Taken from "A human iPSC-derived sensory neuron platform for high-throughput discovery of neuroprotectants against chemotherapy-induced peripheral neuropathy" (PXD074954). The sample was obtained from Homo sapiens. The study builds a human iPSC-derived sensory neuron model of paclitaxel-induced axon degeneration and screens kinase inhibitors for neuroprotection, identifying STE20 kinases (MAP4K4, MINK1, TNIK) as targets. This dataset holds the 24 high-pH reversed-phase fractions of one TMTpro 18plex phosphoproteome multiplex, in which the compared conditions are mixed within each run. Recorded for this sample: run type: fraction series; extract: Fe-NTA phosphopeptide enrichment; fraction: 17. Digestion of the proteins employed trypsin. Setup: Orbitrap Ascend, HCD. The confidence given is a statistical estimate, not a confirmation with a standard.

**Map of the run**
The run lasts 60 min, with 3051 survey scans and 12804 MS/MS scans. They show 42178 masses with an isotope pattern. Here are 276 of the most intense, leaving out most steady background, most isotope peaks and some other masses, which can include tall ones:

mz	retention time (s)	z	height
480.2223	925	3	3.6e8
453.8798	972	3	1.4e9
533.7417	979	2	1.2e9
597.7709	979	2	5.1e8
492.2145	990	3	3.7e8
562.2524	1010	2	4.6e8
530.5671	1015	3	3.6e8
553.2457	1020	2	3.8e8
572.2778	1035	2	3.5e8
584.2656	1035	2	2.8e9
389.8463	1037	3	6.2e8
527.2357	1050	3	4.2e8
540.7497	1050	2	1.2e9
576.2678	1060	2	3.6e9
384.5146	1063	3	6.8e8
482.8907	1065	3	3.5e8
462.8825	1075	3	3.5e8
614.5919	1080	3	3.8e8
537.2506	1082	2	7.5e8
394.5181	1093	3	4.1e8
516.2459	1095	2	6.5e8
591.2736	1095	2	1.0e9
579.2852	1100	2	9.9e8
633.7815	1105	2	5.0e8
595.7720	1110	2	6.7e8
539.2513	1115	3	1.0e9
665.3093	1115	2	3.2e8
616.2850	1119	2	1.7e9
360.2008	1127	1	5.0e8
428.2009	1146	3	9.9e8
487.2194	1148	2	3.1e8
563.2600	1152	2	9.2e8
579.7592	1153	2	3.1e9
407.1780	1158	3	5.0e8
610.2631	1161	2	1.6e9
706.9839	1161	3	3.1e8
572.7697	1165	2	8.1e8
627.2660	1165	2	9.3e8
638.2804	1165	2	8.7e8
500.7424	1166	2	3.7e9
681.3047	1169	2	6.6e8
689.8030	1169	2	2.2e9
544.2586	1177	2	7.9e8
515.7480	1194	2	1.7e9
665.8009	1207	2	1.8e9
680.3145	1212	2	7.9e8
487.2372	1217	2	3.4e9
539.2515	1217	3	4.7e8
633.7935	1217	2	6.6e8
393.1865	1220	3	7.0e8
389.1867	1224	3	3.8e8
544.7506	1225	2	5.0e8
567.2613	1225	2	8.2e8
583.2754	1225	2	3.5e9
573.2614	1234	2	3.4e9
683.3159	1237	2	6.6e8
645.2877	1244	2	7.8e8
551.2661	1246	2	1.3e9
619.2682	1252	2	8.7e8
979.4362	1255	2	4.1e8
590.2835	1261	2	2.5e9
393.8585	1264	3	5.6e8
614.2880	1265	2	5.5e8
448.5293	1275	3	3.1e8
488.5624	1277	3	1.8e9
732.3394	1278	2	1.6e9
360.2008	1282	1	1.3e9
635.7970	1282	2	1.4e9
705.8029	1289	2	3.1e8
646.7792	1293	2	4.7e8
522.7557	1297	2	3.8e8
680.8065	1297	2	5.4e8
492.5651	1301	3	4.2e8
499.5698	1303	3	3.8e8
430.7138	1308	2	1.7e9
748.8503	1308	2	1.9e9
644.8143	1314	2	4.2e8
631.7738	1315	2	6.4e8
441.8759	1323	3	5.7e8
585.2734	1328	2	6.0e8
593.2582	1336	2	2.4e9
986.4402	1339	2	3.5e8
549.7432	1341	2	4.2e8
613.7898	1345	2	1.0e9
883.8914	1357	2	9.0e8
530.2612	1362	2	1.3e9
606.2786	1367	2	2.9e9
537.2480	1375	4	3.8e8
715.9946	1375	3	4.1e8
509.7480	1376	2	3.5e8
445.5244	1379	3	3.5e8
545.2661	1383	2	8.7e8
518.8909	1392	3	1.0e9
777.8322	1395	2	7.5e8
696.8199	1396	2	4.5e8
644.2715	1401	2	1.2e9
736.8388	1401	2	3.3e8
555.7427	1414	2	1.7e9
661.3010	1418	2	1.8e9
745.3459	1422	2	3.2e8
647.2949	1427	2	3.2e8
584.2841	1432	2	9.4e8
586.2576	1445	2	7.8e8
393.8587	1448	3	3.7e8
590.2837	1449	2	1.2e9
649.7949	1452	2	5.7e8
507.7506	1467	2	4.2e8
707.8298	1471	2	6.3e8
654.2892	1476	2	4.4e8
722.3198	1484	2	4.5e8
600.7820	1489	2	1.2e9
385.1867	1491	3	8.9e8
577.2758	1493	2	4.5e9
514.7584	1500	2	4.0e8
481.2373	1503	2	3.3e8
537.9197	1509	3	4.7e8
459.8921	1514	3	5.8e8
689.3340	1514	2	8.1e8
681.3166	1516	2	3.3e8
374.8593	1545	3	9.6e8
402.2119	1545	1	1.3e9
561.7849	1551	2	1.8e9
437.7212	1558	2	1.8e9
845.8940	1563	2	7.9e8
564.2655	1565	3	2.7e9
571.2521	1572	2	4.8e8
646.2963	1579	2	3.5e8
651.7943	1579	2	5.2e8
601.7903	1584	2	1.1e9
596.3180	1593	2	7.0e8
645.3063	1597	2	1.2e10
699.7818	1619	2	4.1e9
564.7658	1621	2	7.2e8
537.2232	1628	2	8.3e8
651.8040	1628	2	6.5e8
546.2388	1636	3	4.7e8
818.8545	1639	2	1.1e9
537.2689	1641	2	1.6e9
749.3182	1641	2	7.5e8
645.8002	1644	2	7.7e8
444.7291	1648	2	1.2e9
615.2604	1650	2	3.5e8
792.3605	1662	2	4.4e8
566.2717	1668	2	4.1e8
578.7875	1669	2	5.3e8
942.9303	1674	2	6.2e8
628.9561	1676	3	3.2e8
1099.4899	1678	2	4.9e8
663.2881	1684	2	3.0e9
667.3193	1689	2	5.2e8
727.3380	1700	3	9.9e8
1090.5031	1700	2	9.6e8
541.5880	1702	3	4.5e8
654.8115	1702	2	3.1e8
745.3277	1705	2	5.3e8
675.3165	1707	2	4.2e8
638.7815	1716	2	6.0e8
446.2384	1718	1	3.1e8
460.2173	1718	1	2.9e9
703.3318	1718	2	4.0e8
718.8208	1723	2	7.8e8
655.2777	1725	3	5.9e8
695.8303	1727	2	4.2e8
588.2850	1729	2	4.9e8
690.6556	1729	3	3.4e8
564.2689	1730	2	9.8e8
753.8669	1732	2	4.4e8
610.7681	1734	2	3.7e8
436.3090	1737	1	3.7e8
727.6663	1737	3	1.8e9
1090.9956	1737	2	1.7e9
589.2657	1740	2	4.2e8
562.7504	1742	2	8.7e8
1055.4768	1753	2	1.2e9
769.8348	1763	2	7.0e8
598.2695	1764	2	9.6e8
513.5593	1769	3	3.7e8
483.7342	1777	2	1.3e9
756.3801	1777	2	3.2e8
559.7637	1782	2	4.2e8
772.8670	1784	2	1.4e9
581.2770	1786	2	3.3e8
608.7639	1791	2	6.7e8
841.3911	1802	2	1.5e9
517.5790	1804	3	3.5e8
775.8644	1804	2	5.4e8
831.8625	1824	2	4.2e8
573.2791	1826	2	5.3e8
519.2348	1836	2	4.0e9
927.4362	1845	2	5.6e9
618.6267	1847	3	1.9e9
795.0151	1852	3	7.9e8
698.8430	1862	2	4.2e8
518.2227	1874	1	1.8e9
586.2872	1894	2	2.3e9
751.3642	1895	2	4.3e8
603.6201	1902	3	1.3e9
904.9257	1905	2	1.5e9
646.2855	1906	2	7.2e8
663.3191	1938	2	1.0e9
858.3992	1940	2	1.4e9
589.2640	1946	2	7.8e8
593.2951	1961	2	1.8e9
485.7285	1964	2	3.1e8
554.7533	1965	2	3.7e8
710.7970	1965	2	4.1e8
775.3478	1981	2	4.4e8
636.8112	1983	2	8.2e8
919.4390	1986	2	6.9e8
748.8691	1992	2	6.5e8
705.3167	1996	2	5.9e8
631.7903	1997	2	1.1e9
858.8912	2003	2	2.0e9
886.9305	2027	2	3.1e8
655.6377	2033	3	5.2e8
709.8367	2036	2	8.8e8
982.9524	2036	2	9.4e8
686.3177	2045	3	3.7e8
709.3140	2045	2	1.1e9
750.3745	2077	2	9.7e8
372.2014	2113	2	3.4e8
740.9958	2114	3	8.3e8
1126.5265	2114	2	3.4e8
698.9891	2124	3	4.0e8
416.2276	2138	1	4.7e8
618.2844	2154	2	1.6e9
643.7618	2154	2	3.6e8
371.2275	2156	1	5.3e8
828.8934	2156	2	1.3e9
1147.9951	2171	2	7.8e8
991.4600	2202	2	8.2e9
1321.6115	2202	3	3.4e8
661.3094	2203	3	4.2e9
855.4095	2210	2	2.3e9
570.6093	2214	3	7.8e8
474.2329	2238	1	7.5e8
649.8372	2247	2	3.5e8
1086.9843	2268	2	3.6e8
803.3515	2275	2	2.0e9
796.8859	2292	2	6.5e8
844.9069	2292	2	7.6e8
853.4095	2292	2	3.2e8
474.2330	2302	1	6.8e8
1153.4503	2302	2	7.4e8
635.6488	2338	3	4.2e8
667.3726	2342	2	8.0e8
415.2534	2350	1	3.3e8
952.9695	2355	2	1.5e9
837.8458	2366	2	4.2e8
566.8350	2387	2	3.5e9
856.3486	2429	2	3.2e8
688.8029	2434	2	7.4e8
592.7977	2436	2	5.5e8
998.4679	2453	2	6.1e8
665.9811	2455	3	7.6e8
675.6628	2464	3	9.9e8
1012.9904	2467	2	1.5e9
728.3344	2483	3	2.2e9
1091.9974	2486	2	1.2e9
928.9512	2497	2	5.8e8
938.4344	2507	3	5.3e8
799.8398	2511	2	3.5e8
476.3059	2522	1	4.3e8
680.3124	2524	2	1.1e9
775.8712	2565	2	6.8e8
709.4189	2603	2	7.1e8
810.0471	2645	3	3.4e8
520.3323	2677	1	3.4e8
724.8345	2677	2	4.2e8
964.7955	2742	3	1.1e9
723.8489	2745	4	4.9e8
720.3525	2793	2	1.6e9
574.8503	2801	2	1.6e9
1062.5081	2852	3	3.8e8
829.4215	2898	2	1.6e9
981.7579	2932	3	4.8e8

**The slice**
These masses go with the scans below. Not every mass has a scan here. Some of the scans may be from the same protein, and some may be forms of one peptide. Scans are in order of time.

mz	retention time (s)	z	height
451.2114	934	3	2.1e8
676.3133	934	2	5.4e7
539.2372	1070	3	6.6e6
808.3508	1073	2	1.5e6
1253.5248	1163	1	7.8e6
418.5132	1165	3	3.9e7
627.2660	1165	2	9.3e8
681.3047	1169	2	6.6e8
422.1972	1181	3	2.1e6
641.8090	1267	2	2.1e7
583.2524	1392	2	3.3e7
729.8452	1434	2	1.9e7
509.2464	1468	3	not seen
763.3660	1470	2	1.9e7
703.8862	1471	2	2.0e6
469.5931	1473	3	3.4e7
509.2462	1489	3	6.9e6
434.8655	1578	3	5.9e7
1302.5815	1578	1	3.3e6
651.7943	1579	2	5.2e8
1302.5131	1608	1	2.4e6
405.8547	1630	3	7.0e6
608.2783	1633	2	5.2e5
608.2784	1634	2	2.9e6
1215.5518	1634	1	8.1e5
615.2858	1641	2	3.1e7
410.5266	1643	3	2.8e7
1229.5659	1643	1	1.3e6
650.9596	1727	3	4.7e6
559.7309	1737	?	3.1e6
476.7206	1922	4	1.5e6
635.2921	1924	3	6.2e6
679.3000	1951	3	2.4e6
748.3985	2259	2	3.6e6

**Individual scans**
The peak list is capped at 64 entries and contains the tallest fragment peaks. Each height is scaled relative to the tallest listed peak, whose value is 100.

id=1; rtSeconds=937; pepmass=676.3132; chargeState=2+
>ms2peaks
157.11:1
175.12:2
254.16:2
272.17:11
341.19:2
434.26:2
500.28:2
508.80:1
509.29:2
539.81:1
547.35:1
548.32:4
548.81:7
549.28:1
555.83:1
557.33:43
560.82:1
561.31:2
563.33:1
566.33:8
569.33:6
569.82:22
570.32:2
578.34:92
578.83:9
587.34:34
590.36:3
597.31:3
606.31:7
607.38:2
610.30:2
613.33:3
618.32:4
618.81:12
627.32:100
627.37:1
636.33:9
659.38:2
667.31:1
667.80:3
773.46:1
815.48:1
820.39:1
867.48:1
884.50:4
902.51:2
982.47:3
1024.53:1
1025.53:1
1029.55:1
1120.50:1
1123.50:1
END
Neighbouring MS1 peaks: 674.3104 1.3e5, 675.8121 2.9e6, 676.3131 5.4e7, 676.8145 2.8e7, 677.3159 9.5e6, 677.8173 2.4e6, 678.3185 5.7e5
Ion assignments:
157.11	y1-H2O
175.12	y1
254.16	y2-H2O
272.17	y2
341.19	y3-H3PO4
434.26	b1
590.36	b2
627.32	precursor-H3PO4++
659.38	b3-H3PO4
667.31	precursor-H2O++
667.80	precursor-NH3++
815.48	b4-H3PO4
820.39	y6-H3PO4
982.47	b5-H3PO4
Rank 1: [TMTpro]-ERS[Phospho]RS[Phospho]PR
Confidence in the match: very high, 99%

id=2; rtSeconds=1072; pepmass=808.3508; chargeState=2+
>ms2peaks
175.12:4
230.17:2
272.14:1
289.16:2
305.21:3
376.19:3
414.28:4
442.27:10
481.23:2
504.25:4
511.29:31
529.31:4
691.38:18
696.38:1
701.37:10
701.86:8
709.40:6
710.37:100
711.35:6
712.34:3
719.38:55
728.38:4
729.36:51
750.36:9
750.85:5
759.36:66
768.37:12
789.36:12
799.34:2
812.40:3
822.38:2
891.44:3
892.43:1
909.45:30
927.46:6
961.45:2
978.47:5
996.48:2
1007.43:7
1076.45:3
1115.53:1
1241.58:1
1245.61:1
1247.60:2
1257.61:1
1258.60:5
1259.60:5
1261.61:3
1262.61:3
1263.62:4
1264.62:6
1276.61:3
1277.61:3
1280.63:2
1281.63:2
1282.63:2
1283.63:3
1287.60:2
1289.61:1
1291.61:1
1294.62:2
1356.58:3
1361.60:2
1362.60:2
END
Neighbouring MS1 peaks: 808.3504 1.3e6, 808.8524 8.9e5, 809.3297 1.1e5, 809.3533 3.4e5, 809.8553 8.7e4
Ion assignments:
175.12	y1
272.14	y2-NH3
289.16	y2
305.21	cleaved tag
376.19	y3
414.28	a1
442.27	b1
504.25	y4
511.29	b2-H3PO4
711.35	y6-H2O
712.34	y6-NH3
729.36	y6
759.36	precursor-H3PO4++
789.36	b4-H3PO4
799.34	precursor-H2O++
812.40	y7-H3PO4
909.45	y8-H3PO4
1007.43	y8
1076.45	y9-H3PO4
Rank 1: [TMTpro]-HS[Phospho]PT[Phospho]PQQSNR
Confidence in the match: very high, 99%

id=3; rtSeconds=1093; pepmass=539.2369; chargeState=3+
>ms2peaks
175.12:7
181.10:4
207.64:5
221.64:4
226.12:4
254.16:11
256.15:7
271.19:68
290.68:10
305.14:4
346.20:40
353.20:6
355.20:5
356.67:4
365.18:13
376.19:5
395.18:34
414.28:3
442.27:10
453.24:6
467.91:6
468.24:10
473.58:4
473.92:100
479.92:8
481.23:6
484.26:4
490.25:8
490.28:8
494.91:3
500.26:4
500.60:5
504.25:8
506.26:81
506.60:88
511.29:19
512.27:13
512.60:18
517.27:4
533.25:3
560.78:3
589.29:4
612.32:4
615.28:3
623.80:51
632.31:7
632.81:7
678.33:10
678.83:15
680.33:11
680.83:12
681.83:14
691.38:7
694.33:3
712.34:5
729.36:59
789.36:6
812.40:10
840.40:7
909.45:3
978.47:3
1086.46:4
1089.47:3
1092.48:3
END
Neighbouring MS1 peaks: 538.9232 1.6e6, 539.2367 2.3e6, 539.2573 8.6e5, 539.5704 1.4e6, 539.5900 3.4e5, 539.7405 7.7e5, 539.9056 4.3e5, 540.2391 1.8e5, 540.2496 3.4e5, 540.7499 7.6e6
The same neutral mass as scan 2, at another charge and at about the same time. Recurring here: that scan's b1, y1, y3, y4 and y6.
Ion assignments:
175.12	y1
221.64	b1++
256.15	b2-H3PO4++
305.14	b2++
356.67	y6-NH3++
365.18	y6++
376.19	y3
395.18	b4-H3PO4++
414.28	a1
442.27	b1
504.25	y4
511.29	b2-H3PO4
615.28	y5-NH3
632.31	y5
678.33	a3
712.34	y6-NH3
729.36	y6
789.36	b4-H3PO4
812.40	y7-H3PO4
909.45	y8-H3PO4
Rank 1: [TMTpro]-HS[Phospho]PT[Phospho]PQQSNR
Confidence in the match: very high, 99%

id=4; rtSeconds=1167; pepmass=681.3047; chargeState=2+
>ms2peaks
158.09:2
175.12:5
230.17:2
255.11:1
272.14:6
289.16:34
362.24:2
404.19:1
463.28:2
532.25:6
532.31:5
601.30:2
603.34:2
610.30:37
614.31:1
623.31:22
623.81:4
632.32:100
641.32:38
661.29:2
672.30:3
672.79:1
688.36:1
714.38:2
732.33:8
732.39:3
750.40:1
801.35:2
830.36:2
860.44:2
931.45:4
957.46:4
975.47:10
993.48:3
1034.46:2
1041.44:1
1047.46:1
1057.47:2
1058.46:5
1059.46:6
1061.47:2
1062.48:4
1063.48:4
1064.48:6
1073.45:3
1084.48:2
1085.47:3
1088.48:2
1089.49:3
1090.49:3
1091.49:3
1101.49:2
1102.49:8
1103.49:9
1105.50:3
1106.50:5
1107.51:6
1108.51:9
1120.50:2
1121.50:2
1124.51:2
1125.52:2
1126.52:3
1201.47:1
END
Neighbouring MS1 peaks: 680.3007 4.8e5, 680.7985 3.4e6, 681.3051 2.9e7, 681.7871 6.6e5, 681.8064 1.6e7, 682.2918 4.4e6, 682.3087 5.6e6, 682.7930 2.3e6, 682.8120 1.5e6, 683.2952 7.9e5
Ion assignments:
158.09	y1-NH3
175.12	y1
272.14	y2-NH3
289.16	y2
362.24	b1
404.19	y3
463.28	b2
532.25	y4
532.31	b3-H3PO4
603.34	b4-H3PO4
632.32	precursor-H3PO4++
661.29	y5
672.30	precursor-H2O++
672.79	precursor-NH3++
732.33	y6
732.39	b5-H3PO4
801.35	y7-H3PO4
830.36	b5
860.44	b6-H3PO4
975.47	b7-H3PO4
1073.45	b7
Rank 1: [TMTpro]-GTS[Phospho]AEQDNR
Confidence in the match: very high, 99%

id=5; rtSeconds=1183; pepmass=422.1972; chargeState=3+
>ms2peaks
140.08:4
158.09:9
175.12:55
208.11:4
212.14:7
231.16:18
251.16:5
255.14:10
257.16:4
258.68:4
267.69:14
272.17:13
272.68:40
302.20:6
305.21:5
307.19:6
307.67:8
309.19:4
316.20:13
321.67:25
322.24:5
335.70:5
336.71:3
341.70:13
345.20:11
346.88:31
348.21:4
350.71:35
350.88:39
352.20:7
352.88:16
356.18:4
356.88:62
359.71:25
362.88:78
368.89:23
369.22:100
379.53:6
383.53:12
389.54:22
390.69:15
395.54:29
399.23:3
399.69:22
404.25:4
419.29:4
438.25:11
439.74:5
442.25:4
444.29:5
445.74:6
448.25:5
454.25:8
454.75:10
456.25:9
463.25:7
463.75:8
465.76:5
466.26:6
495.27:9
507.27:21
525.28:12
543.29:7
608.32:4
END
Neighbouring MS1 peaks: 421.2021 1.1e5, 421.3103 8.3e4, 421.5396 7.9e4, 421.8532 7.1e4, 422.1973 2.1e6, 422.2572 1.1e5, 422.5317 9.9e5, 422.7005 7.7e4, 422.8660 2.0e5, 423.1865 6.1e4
Ion assignments:
158.09	y1-NH3
175.12	y1
231.16	b1++
255.14	y2-NH3
272.17	y2
272.68	b2-H3PO4++
305.21	cleaved tag
316.20	b3-H3PO4++
321.67	b2++
352.20	y3-NH3
356.18	b3-H2O++
369.22	y3
389.54	precursor-H3PO4+++
399.69	b4-H3PO4++
438.25	y4-H3PO4
525.28	y5-H3PO4
Rank 1: [TMTpro]-RT[Phospho]SS[Phospho]PPR
Confidence in the match: moderate, 80%
Also possible: [TMTpro]-RT[Phospho]S[Phospho]SPPR [very low, 20%]

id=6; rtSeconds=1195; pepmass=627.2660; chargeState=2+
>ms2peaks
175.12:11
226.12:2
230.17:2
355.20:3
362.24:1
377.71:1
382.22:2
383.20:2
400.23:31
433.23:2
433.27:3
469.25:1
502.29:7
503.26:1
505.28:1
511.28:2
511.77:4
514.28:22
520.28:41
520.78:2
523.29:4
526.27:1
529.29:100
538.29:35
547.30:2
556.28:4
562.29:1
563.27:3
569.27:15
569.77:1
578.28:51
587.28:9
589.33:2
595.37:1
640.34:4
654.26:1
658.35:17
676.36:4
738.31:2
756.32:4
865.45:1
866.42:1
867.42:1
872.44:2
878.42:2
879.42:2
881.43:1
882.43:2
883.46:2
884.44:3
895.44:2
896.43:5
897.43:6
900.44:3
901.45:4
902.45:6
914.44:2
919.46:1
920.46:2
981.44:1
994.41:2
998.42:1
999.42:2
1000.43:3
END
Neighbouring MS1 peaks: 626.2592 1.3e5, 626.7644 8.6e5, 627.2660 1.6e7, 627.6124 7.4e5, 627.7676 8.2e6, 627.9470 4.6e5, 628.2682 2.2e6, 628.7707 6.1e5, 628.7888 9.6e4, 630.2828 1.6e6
Ion assignments:
175.12	y1
362.24	b1
382.22	y3-H2O
383.20	y3-NH3
400.23	y3
433.27	b2
469.25	y4-H3PO4
502.29	b3-H3PO4
556.28	y5-H3PO4
578.28	precursor-H3PO4++
589.33	b4-H3PO4
654.26	y5
756.32	b5-H3PO4
981.44	b7-H3PO4
Rank 1: [TMTpro]-GAS[Phospho]SS[Phospho]PQR
Confidence in the match: very high, 99%

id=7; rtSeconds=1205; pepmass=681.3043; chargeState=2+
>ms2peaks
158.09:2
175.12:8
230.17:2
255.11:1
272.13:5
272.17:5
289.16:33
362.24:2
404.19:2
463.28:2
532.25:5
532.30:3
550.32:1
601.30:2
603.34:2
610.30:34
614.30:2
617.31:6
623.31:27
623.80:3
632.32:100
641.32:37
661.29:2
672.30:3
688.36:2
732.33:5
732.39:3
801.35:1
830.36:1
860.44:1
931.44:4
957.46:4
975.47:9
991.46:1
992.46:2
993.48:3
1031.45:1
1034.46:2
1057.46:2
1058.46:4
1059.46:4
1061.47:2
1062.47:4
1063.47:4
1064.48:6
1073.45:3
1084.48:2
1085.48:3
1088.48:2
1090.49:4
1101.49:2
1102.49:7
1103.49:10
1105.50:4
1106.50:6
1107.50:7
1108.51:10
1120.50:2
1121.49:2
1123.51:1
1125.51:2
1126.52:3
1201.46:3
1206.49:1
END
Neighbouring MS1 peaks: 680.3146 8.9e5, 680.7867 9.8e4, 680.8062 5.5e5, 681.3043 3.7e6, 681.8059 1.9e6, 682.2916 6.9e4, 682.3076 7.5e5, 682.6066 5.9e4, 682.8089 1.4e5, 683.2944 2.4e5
The same precursor as scan 4. The peaks in common include that scan's b5, b7, y1, y2, y3, y4, y5 and y6.
Ion assignments:
158.09	y1-NH3
175.12	y1
272.13	y2-NH3
289.16	y2
362.24	b1
404.19	y3
463.28	b2
532.25	y4
532.30	b3-H3PO4
603.34	b4-H3PO4
632.32	precursor-H3PO4++
661.29	y5
672.30	precursor-H2O++
732.33	y6
732.39	b5-H3PO4
801.35	y7-H3PO4
830.36	b5
860.44	b6-H3PO4
975.47	b7-H3PO4
1073.45	b7
Rank 1: [TMTpro]-GTS[Phospho]AEQDNR
Confidence in the match: very high, 99%

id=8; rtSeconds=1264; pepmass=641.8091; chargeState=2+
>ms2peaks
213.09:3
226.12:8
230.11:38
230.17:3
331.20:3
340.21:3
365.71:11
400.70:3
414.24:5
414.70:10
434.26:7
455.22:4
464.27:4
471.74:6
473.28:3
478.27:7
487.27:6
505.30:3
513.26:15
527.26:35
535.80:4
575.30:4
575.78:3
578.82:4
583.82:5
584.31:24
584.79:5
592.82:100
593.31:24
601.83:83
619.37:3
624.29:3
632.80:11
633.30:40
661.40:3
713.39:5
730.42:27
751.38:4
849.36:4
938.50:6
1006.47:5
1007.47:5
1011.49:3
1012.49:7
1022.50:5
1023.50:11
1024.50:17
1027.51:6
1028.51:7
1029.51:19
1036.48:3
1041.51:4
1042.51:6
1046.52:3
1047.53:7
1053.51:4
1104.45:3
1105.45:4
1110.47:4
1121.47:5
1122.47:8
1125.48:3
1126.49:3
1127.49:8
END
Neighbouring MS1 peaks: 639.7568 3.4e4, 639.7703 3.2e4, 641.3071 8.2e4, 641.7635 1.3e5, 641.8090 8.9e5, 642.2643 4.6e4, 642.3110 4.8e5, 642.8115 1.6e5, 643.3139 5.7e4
Ion assignments:
213.09	y2-NH3
226.12	int(PQ)
230.11	y2
365.71	b4-H3PO4++
414.24	b5-H3PO4++
414.70	b4++
434.26	b1
455.22	y4
478.27	b6-H3PO4++
505.30	b2
527.26	b6++
575.78	b7++
592.82	precursor-H3PO4++
632.80	precursor-H2O++
633.30	precursor-NH3++
661.40	b3
730.42	b4-H3PO4
751.38	y7-H3PO4
849.36	y7
1036.48	b6-NH3
1053.51	b6
Rank 1: [TMTpro]-EARS[Phospho]PQPN
Confidence in the match: very high, 99%

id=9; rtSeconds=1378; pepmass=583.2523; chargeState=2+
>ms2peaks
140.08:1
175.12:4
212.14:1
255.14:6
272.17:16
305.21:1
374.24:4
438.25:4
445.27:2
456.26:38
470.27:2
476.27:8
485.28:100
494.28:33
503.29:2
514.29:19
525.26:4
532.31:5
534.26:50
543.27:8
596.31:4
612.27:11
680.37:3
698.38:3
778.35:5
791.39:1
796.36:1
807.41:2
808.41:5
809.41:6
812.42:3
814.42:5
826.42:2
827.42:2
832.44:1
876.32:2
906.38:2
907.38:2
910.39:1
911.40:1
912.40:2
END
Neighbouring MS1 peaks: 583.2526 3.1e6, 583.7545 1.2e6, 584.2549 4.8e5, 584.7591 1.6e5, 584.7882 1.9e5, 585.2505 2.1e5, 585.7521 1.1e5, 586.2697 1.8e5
Ion assignments:
175.12	y1
255.14	y2-NH3
272.17	y2
305.21	cleaved tag
438.25	y4-H2O
445.27	b2-H3PO4
456.26	y4
534.26	precursor-H3PO4++
596.31	y6-H3PO4
612.27	b3-H3PO4
796.36	b5-H3PO4
876.32	b5-H2O
Rank 1: [TMTpro]-S[Phospho]AS[Phospho]PSPR
Confidence in the match: high, 85%
Also possible: [TMTpro]-S[Phospho]ASPS[Phospho]PR [very low, 10%]

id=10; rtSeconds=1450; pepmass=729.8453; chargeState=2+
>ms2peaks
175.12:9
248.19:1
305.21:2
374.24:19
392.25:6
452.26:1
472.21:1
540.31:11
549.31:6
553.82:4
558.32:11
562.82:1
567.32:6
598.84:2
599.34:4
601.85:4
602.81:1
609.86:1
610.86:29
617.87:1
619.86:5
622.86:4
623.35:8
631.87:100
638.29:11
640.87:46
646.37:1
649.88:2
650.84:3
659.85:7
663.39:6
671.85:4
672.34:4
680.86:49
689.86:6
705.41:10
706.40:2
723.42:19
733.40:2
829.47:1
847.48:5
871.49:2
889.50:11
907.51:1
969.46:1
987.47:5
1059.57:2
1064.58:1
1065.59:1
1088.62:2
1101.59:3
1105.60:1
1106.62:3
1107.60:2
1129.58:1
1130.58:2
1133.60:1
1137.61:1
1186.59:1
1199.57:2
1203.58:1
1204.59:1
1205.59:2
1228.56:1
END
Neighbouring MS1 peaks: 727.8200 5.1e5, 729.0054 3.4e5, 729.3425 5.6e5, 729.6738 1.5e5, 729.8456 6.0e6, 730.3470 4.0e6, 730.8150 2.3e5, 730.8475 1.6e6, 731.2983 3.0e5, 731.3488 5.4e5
Ion assignments:
175.12	y1
305.21	cleaved tag
452.26	int(PPTR)
472.21	b1
549.31	int(PPPTR)
638.29	b3-H3PO4
680.86	precursor-H3PO4++
705.41	y6-H2O
706.40	y6-NH3
723.42	y6
889.50	y8-H3PO4
969.46	y8-H2O
987.47	y8
1186.59	b8-H3PO4
Rank 1: [TMTpro]-S[Phospho]PS[Phospho]PPPTRR
Confidence in the match: low, 40%

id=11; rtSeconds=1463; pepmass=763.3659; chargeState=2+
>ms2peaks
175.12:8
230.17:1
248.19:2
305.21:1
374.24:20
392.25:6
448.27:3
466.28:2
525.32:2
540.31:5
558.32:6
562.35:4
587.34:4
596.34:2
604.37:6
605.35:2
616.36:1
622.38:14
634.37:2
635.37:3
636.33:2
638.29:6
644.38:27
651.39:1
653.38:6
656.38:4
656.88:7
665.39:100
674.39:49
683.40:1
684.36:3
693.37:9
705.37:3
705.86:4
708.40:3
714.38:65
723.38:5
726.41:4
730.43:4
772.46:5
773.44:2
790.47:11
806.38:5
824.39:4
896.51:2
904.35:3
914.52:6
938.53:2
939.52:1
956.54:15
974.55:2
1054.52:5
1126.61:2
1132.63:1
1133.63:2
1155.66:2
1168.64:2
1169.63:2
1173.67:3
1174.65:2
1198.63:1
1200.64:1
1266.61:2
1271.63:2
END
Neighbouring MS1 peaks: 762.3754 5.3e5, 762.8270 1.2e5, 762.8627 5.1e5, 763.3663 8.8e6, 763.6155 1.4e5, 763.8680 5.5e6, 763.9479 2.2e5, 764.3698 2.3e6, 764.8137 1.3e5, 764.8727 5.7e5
Ion assignments:
175.12	y1
305.21	cleaved tag
448.27	int(PPPR)
525.32	y4
605.35	y5-NH3
616.36	int(PAPPPR)
622.38	y5
638.29	b3-H3PO4
714.38	precursor-H3PO4++
773.44	y7-NH3
790.47	y7
806.38	b5-H3PO4
904.35	b5
956.54	y9-H3PO4
1054.52	y9
Rank 1: [TMTpro]-S[Phospho]PS[Phospho]PAPPPRR
Confidence in the match: very high, 99%

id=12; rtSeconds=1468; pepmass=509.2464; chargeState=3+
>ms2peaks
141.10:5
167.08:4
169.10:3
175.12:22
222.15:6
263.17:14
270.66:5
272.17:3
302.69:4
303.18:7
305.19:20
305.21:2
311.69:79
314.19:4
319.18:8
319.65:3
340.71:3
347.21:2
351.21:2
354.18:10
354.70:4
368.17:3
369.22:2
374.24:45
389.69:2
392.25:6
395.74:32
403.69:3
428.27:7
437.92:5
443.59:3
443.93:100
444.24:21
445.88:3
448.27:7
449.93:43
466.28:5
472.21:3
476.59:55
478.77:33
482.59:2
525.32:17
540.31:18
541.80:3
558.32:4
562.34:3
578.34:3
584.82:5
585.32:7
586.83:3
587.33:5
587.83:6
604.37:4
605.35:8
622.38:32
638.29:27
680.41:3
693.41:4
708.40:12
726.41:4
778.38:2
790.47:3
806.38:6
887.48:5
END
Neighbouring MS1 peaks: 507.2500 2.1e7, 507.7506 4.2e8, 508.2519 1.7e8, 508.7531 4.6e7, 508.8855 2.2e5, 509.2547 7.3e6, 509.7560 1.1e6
Same neutral mass as scan 11, in a different charge state and at about the same time. The peaks in common include scan 11's y1, y4, y5 and y7.
Ion assignments:
141.10	int(PA-CO)
169.10	int(PA)
175.12	y1
263.17	y4++
303.18	y5-NH3++
305.21	cleaved tag
311.69	y5++
314.19	y2-NH3
347.21	y6++
351.21	int(PPR)
395.74	y7++
428.27	y3
448.27	int(PPPR)
472.21	b1
476.59	precursor-H3PO4+++
478.77	y9-H3PO4++
525.32	y4
605.35	y5-NH3
622.38	y5
638.29	b3-H3PO4
693.41	y6
790.47	y7
806.38	b5-H3PO4
Rank 1: [TMTpro]-S[Phospho]PS[Phospho]PAPPPRR
Confidence in the match: very high, 99%

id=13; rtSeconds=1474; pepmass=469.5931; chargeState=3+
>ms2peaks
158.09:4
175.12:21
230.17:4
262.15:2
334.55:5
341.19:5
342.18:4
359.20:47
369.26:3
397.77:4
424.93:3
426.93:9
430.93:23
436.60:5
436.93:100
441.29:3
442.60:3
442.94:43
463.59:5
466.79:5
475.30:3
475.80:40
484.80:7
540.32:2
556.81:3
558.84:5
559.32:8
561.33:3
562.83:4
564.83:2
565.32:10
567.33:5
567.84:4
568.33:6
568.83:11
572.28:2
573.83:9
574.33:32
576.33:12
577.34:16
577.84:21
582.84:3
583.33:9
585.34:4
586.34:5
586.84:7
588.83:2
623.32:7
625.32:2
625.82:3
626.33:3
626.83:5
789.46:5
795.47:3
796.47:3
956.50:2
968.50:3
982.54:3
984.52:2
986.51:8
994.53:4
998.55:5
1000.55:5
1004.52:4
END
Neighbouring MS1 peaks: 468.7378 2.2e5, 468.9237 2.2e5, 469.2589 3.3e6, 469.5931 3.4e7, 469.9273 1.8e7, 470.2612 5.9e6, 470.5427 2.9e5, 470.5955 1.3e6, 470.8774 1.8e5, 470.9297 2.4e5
Ion assignments:
158.09	y1-NH3
175.12	y1
262.15	y2
341.19	y3-H2O
342.18	y3-NH3
359.20	y3
369.26	b1++
397.77	b2++
436.93	precursor-H3PO4+++
441.29	b3++
463.59	precursor-H2O+++
475.80	b4-H3PO4++
567.84	b6-H3PO4++
572.28	y6-H3PO4
Rank 1: [TMTpro]-K[TMTpro]GSS[Phospho]PSR
Confidence in the match: very high, 98%

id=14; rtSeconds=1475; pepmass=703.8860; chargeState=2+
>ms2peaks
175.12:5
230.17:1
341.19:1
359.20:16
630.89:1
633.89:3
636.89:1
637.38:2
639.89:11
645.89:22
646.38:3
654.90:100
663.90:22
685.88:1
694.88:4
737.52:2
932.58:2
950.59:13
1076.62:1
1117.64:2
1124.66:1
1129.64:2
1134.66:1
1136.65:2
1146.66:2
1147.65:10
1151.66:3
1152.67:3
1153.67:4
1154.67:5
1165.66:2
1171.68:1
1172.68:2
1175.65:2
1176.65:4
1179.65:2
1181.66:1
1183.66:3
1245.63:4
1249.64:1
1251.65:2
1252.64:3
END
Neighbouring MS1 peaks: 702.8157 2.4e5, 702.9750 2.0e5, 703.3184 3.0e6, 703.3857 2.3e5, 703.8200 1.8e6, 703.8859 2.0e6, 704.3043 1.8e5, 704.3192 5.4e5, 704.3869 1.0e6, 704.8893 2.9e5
Ion assignments:
175.12	y1
341.19	y3-H2O
359.20	y3
654.90	precursor-H3PO4++
694.88	precursor-H2O++
737.52	b1
950.59	b4-H3PO4
1134.66	b6-H3PO4
Rank 1: [TMTpro]-K[TMTpro]GSS[Phospho]PSR
Confidence in the match: high, 85%
Also possible: [TMTpro]-K[TMTpro]GS[Phospho]SPSR [very low, 5%]

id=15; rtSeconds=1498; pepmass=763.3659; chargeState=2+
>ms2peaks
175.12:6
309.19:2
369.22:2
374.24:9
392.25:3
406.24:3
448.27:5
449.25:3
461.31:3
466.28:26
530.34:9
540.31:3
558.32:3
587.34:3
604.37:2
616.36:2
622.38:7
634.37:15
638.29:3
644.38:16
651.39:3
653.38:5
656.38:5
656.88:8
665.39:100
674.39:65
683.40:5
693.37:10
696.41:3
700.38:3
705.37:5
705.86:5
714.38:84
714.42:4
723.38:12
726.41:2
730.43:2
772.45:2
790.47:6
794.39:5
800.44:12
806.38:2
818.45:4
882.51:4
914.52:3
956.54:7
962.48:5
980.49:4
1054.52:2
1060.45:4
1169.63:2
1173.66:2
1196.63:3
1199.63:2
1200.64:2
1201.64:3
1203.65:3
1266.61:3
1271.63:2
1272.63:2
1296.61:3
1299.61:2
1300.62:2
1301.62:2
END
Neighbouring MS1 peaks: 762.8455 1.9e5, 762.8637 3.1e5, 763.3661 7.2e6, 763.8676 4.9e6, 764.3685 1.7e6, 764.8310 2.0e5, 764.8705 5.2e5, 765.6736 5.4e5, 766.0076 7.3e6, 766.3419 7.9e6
Ion assignments:
175.12	y1
369.22	y3
448.27	y4-H2O
449.25	y4-NH3
461.31	b1
466.28	y4
530.34	b2-H3PO4
634.37	y6
714.38	precursor-H3PO4++
794.39	b4-H3PO4
800.44	y8-H3PO4
962.48	b6-H3PO4
1060.45	b6
Rank 1: [TMTpro]-RS[Phospho]PS[Phospho]PAPPPR
Confidence in the match: very high, 99%

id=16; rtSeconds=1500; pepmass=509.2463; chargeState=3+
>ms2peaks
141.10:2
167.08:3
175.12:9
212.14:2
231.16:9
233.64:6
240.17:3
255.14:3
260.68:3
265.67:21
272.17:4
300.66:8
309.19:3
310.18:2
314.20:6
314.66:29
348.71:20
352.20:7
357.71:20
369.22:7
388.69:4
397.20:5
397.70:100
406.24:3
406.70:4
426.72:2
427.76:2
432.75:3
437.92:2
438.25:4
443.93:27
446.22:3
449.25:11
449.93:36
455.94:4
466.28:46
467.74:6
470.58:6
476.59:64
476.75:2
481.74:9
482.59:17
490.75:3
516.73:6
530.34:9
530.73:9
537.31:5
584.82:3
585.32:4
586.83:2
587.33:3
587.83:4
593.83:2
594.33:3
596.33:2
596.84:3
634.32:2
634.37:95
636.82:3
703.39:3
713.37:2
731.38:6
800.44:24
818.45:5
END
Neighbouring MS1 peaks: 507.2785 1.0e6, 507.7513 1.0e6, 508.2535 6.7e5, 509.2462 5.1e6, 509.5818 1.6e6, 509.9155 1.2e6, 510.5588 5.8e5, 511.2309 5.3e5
Same neutral mass as scan 15, in a different charge state and at about the same time. The peaks in common include scan 15's y1, y3, y4 and y6.
Ion assignments:
175.12	y1
231.16	b1++
233.64	y4++
255.14	y2-NH3
265.67	b2-H3PO4++
272.17	y2
314.20	b3-H3PO4++
314.66	b2++
352.20	y3-NH3
369.22	y3
397.70	b4-H3PO4++
446.22	b5-H3PO4++
449.25	y4-NH3
466.28	y4
476.59	precursor-H3PO4+++
481.74	b6-H3PO4++
530.34	b2-H3PO4
530.73	b6++
537.31	y5
634.37	y6
703.39	y7-H3PO4
800.44	y8-H3PO4
Rank 1: [TMTpro]-RS[Phospho]PS[Phospho]PAPPPR
Confidence in the match: very high, 99%

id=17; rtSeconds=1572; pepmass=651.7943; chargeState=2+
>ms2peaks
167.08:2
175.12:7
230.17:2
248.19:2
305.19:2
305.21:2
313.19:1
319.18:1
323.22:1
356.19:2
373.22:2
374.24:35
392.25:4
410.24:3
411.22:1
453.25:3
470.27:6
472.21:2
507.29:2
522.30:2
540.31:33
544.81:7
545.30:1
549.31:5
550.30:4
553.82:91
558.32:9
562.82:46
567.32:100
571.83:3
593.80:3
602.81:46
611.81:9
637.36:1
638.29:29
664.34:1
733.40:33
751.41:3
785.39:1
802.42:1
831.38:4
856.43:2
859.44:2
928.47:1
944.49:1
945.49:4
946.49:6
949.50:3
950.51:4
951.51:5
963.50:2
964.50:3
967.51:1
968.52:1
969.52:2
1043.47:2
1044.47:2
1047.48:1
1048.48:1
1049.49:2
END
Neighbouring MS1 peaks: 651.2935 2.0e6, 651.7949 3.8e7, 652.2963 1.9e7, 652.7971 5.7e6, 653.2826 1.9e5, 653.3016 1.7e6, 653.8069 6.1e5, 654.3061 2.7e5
Ion assignments:
175.12	y1
305.21	cleaved tag
356.19	y3-NH3
373.22	y3
453.25	y4-NH3
470.27	y4
472.21	b1
549.31	y5-H2O
550.30	y5-NH3
567.32	y5
602.81	precursor-H3PO4++
638.29	b3-H3PO4
733.40	y7-H3PO4
831.38	y7
Rank 1: [TMTpro]-S[Phospho]PS[Phospho]PPPTR
Confidence in the match: very high, 99%

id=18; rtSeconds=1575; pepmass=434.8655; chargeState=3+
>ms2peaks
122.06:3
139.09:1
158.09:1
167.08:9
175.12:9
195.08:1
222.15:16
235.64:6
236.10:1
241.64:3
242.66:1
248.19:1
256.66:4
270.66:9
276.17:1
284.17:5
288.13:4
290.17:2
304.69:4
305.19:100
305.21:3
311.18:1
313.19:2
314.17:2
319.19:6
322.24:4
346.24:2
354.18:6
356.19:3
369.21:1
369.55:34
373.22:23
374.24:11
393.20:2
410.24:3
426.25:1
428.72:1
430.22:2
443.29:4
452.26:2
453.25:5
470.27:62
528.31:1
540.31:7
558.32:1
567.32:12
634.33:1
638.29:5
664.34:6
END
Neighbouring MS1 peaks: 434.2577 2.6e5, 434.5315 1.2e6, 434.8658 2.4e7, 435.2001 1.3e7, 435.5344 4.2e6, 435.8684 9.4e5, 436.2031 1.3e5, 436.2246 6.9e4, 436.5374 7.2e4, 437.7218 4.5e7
Same neutral mass as scan 17, at another charge and at about the same time. Shared peaks include scan 17's y1, y3, y4 and y5.
Ion assignments:
158.09	y1-NH3
175.12	y1
235.64	y4++
276.17	y2
284.17	y5++
305.21	cleaved tag
356.19	y3-NH3
373.22	y3
452.26	y4-H2O
453.25	y4-NH3
470.27	y4
567.32	y5
638.29	b3-H3PO4
Rank 1: [TMTpro]-S[Phospho]PS[Phospho]PPPTR
Confidence in the match: very high, 99%

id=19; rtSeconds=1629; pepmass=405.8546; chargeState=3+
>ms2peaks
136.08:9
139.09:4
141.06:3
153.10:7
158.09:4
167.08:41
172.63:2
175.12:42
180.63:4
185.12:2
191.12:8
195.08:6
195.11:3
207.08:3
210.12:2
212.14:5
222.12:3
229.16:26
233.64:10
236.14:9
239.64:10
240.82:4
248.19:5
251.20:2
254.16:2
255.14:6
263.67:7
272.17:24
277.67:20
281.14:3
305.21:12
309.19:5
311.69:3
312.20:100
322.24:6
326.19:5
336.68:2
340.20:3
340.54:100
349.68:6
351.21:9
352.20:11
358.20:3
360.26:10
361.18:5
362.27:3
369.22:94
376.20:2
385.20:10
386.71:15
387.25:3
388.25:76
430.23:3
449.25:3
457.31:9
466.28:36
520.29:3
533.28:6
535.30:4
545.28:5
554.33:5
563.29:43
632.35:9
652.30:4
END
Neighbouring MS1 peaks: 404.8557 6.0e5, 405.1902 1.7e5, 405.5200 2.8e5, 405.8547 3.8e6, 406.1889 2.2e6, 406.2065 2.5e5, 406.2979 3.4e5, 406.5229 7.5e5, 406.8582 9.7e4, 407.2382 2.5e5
Ion assignments:
158.09	y1-NH3
175.12	y1
185.12	y3++
233.64	y4++
254.16	y2-H2O
255.14	y2-NH3
272.17	y2
305.21	cleaved tag
351.21	y3-H2O
352.20	y3-NH3
369.22	y3
449.25	y4-NH3
466.28	y4
535.30	y5-H3PO4
632.35	y6-H3PO4
652.30	b3-H3PO4
Rank 1: [TMTpro]-T[Phospho]PS[Phospho]PPPR
Confidence in the match: very high, 99%

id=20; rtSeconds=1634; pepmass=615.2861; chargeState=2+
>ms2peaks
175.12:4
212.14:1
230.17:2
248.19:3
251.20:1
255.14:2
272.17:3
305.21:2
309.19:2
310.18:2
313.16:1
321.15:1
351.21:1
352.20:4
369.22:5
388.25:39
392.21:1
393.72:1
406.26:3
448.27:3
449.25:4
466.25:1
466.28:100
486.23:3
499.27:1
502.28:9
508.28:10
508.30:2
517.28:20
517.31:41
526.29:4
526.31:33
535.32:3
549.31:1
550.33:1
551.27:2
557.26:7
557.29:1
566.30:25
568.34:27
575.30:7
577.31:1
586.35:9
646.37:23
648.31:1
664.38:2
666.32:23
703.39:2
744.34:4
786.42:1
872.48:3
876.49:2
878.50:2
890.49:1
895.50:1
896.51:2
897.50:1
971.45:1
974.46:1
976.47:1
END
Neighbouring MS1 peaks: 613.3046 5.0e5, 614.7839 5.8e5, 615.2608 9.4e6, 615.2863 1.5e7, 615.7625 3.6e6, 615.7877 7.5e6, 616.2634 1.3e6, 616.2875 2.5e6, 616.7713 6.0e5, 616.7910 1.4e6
Ion assignments:
175.12	y1
255.14	y2-NH3
272.17	y2
305.21	cleaved tag
351.21	y3-H2O
352.20	y3-NH3
369.22	y3
448.27	y4-H2O
449.25	y4-NH3
466.28	y4
486.23	b1
549.31	y5-H3PO4
566.30	precursor-H3PO4++
646.37	y6-H3PO4
666.32	b3-H3PO4
744.34	y6
Rank 1: [TMTpro]-T[Phospho]PT[Phospho]PPPR
Confidence in the match: very high, 99%

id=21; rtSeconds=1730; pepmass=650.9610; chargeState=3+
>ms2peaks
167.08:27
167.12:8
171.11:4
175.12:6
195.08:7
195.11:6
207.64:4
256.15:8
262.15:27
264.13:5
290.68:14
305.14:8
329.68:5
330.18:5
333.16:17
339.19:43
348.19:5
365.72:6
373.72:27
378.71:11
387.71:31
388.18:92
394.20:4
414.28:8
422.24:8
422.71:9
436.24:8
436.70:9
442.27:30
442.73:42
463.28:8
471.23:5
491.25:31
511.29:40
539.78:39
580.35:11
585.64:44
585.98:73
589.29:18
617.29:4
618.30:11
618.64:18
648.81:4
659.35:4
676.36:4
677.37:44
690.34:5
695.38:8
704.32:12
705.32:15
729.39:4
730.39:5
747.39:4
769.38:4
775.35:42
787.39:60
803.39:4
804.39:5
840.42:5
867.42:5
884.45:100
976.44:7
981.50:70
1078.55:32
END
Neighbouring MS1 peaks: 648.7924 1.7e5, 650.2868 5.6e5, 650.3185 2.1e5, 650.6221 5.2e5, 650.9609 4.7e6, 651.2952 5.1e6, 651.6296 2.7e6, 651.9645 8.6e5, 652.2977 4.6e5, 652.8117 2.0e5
Ion assignments:
167.12	int(PP-CO)
175.12	y1
195.11	int(PP)
256.15	b2-H3PO4++
262.15	y2
305.14	b2++
388.18	b4-H3PO4++
394.20	y7++
414.28	a1
436.70	b5-H3PO4++
442.27	b1
442.73	y8++
491.25	y9++
511.29	b2-H3PO4
539.78	y10++
589.29	y5
618.30	precursor-H3PO4+++
618.64	precursor-H3PO4+++ iso1
690.34	y6
769.38	y7-H2O
775.35	b4-H3PO4
787.39	y7
867.42	y8-NH3
884.45	y8
981.50	y9
1078.55	y10
Rank 1: [TMTpro]-HS[Phospho]PS[Phospho]PPPPTPTESR
Confidence in the match: very high, 99%

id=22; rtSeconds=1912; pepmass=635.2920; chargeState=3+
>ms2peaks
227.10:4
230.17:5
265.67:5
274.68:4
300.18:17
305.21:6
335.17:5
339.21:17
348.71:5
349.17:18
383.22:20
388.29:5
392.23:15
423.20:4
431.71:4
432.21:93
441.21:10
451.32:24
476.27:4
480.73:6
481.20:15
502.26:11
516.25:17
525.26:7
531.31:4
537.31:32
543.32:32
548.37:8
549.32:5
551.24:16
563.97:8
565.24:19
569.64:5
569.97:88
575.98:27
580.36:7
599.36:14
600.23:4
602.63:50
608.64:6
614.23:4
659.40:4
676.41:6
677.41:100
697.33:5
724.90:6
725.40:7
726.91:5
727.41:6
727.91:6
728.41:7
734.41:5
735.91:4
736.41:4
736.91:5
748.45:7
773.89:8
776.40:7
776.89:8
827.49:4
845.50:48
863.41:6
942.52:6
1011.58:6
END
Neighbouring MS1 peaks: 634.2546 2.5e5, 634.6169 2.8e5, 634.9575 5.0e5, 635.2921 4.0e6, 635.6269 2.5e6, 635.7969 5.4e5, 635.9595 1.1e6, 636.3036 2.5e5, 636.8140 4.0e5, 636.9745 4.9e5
Ion assignments:
265.67	b2-H3PO4++
305.21	cleaved tag
339.21	y3++
349.17	b3-H3PO4++
451.32	y1
481.20	b5-H3PO4++
565.24	b7-H3PO4++
580.36	y2
602.63	precursor-H3PO4+++
614.23	b7++
659.40	y3-H2O
677.41	y3
697.33	b3-H3PO4
748.45	y4
827.49	y5-H2O
845.50	y5
1011.58	y7-H3PO4
Rank 1: [TMTpro]-S[Phospho]RS[Phospho]PS[Phospho]PAPEK[TMTpro]
Confidence in the match: very high, 99%

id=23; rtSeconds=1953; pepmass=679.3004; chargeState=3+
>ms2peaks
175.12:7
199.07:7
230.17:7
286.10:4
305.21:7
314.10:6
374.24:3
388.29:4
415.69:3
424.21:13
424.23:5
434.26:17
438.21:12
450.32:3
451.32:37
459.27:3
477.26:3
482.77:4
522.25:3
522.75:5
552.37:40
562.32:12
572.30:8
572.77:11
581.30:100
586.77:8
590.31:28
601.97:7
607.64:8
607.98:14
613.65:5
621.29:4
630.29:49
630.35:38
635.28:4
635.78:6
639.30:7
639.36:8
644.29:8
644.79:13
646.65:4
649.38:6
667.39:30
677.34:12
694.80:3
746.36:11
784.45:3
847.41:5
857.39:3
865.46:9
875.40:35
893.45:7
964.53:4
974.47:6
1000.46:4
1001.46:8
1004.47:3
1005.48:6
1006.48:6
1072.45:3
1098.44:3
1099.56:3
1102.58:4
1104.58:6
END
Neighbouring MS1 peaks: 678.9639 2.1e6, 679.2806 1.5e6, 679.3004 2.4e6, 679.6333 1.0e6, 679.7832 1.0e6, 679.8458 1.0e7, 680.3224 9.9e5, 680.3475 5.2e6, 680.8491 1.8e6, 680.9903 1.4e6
Ion assignments:
305.21	cleaved tag
434.26	b1
451.32	y1
482.77	y6-H3PO4++
522.75	y6-H2O++
552.37	y2
562.32	b2
649.38	y3-H2O
667.39	y3
677.34	b3
746.36	b4-H3PO4
865.46	y5-H3PO4
875.40	b5-H3PO4
964.53	y6-H3PO4
974.47	b6-H3PO4
1072.45	b6
Rank 1: [TMTpro]-EQDS[Phospho]EVS[Phospho]EDTK[TMTpro] via the M+1 peak
Confidence in the match: very high, 99%

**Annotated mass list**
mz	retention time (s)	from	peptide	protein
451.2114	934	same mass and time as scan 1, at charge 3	[TMTpro]-ERS[Phospho]RS[Phospho]PR	SRRM1
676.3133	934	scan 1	[TMTpro]-ERS[Phospho]RS[Phospho]PR	SRRM1
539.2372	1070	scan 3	[TMTpro]-HS[Phospho]PT[Phospho]PQQSNR	SRRM1
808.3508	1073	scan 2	[TMTpro]-HS[Phospho]PT[Phospho]PQQSNR	SRRM1
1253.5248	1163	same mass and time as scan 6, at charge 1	[TMTpro]-GAS[Phospho]SS[Phospho]PQR	SRRM1
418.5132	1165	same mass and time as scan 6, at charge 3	[TMTpro]-GAS[Phospho]SS[Phospho]PQR	SRRM1
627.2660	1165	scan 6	[TMTpro]-GAS[Phospho]SS[Phospho]PQR	SRRM1
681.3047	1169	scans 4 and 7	[TMTpro]-GTS[Phospho]AEQDNR	SRRM1
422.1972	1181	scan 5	[TMTpro]-RT[Phospho]SS[Phospho]PPR (site uncertain)	SRRM1
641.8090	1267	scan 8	[TMTpro]-EARS[Phospho]PQPN	SRRM1
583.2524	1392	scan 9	[TMTpro]-S[Phospho]AS[Phospho]PSPR (site uncertain)	SRRM1 (or a close relative)
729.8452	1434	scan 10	[TMTpro]-S[Phospho]PS[Phospho]PPPTRR (only a guess)	SRRM1, if the peptide is right
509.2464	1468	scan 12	[TMTpro]-S[Phospho]PS[Phospho]PAPPPRR	SRRM1
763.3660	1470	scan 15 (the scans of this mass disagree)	[TMTpro]-RS[Phospho]PS[Phospho]PAPPPR	SRRM1
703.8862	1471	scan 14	[TMTpro]-K[TMTpro]GSS[Phospho]PSR (site uncertain)	SRRM1
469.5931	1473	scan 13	[TMTpro]-K[TMTpro]GSS[Phospho]PSR	SRRM1
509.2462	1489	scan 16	[TMTpro]-RS[Phospho]PS[Phospho]PAPPPR	SRRM1
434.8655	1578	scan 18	[TMTpro]-S[Phospho]PS[Phospho]PPPTR	SRRM1
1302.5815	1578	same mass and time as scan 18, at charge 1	[TMTpro]-S[Phospho]PS[Phospho]PPPTR	SRRM1
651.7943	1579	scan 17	[TMTpro]-S[Phospho]PS[Phospho]PPPTR	SRRM1
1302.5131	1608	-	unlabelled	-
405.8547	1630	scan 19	[TMTpro]-T[Phospho]PS[Phospho]PPPR	SRRM1
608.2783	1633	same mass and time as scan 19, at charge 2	[TMTpro]-T[Phospho]PS[Phospho]PPPR	SRRM1
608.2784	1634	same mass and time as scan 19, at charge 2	[TMTpro]-T[Phospho]PS[Phospho]PPPR	SRRM1
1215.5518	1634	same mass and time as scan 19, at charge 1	[TMTpro]-T[Phospho]PS[Phospho]PPPR	SRRM1
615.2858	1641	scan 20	[TMTpro]-T[Phospho]PT[Phospho]PPPR	SRRM1
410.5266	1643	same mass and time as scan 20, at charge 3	[TMTpro]-T[Phospho]PT[Phospho]PPPR	SRRM1
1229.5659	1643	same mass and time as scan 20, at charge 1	[TMTpro]-T[Phospho]PT[Phospho]PPPR	SRRM1
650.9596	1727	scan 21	[TMTpro]-HS[Phospho]PS[Phospho]PPPPTPTESR	SMARCC1
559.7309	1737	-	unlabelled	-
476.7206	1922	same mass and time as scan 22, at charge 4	[TMTpro]-S[Phospho]RS[Phospho]PS[Phospho]PAPEK[TMTpro]	SRRM1
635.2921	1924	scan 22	[TMTpro]-S[Phospho]RS[Phospho]PS[Phospho]PAPEK[TMTpro]	SRRM1
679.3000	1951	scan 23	[TMTpro]-EQDS[Phospho]EVS[Phospho]EDTK[TMTpro] via the M+1 peak	SMARCC1
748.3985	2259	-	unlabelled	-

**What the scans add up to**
- Scans 1, 2, 3, 4, 5, 6, 7, 8, 9, 11, 12, 13, 14, 15, 16, 17, 18, 19, 20 and 22: 14 peptides of Serine/arginine repetitive matrix protein 1 (SRRM1, Q8IYB3). These scans cover residues 8-16, 167-173, 207-216, 377-383, 413-422, 528-534, 549-556, 559-569, 572-578, 581-587, 662-668, 672-679 and 703-710 of its 904 residues. 1 of the peptides could also come from a close relative. Scan 10 may belong here too.
- Scans 21 and 23: 2 peptides of SWI/SNF complex subunit SMARCC1 (SMARCC1, Q92922). These scans cover residues 327-340 and 819-829 of its 1105 residues.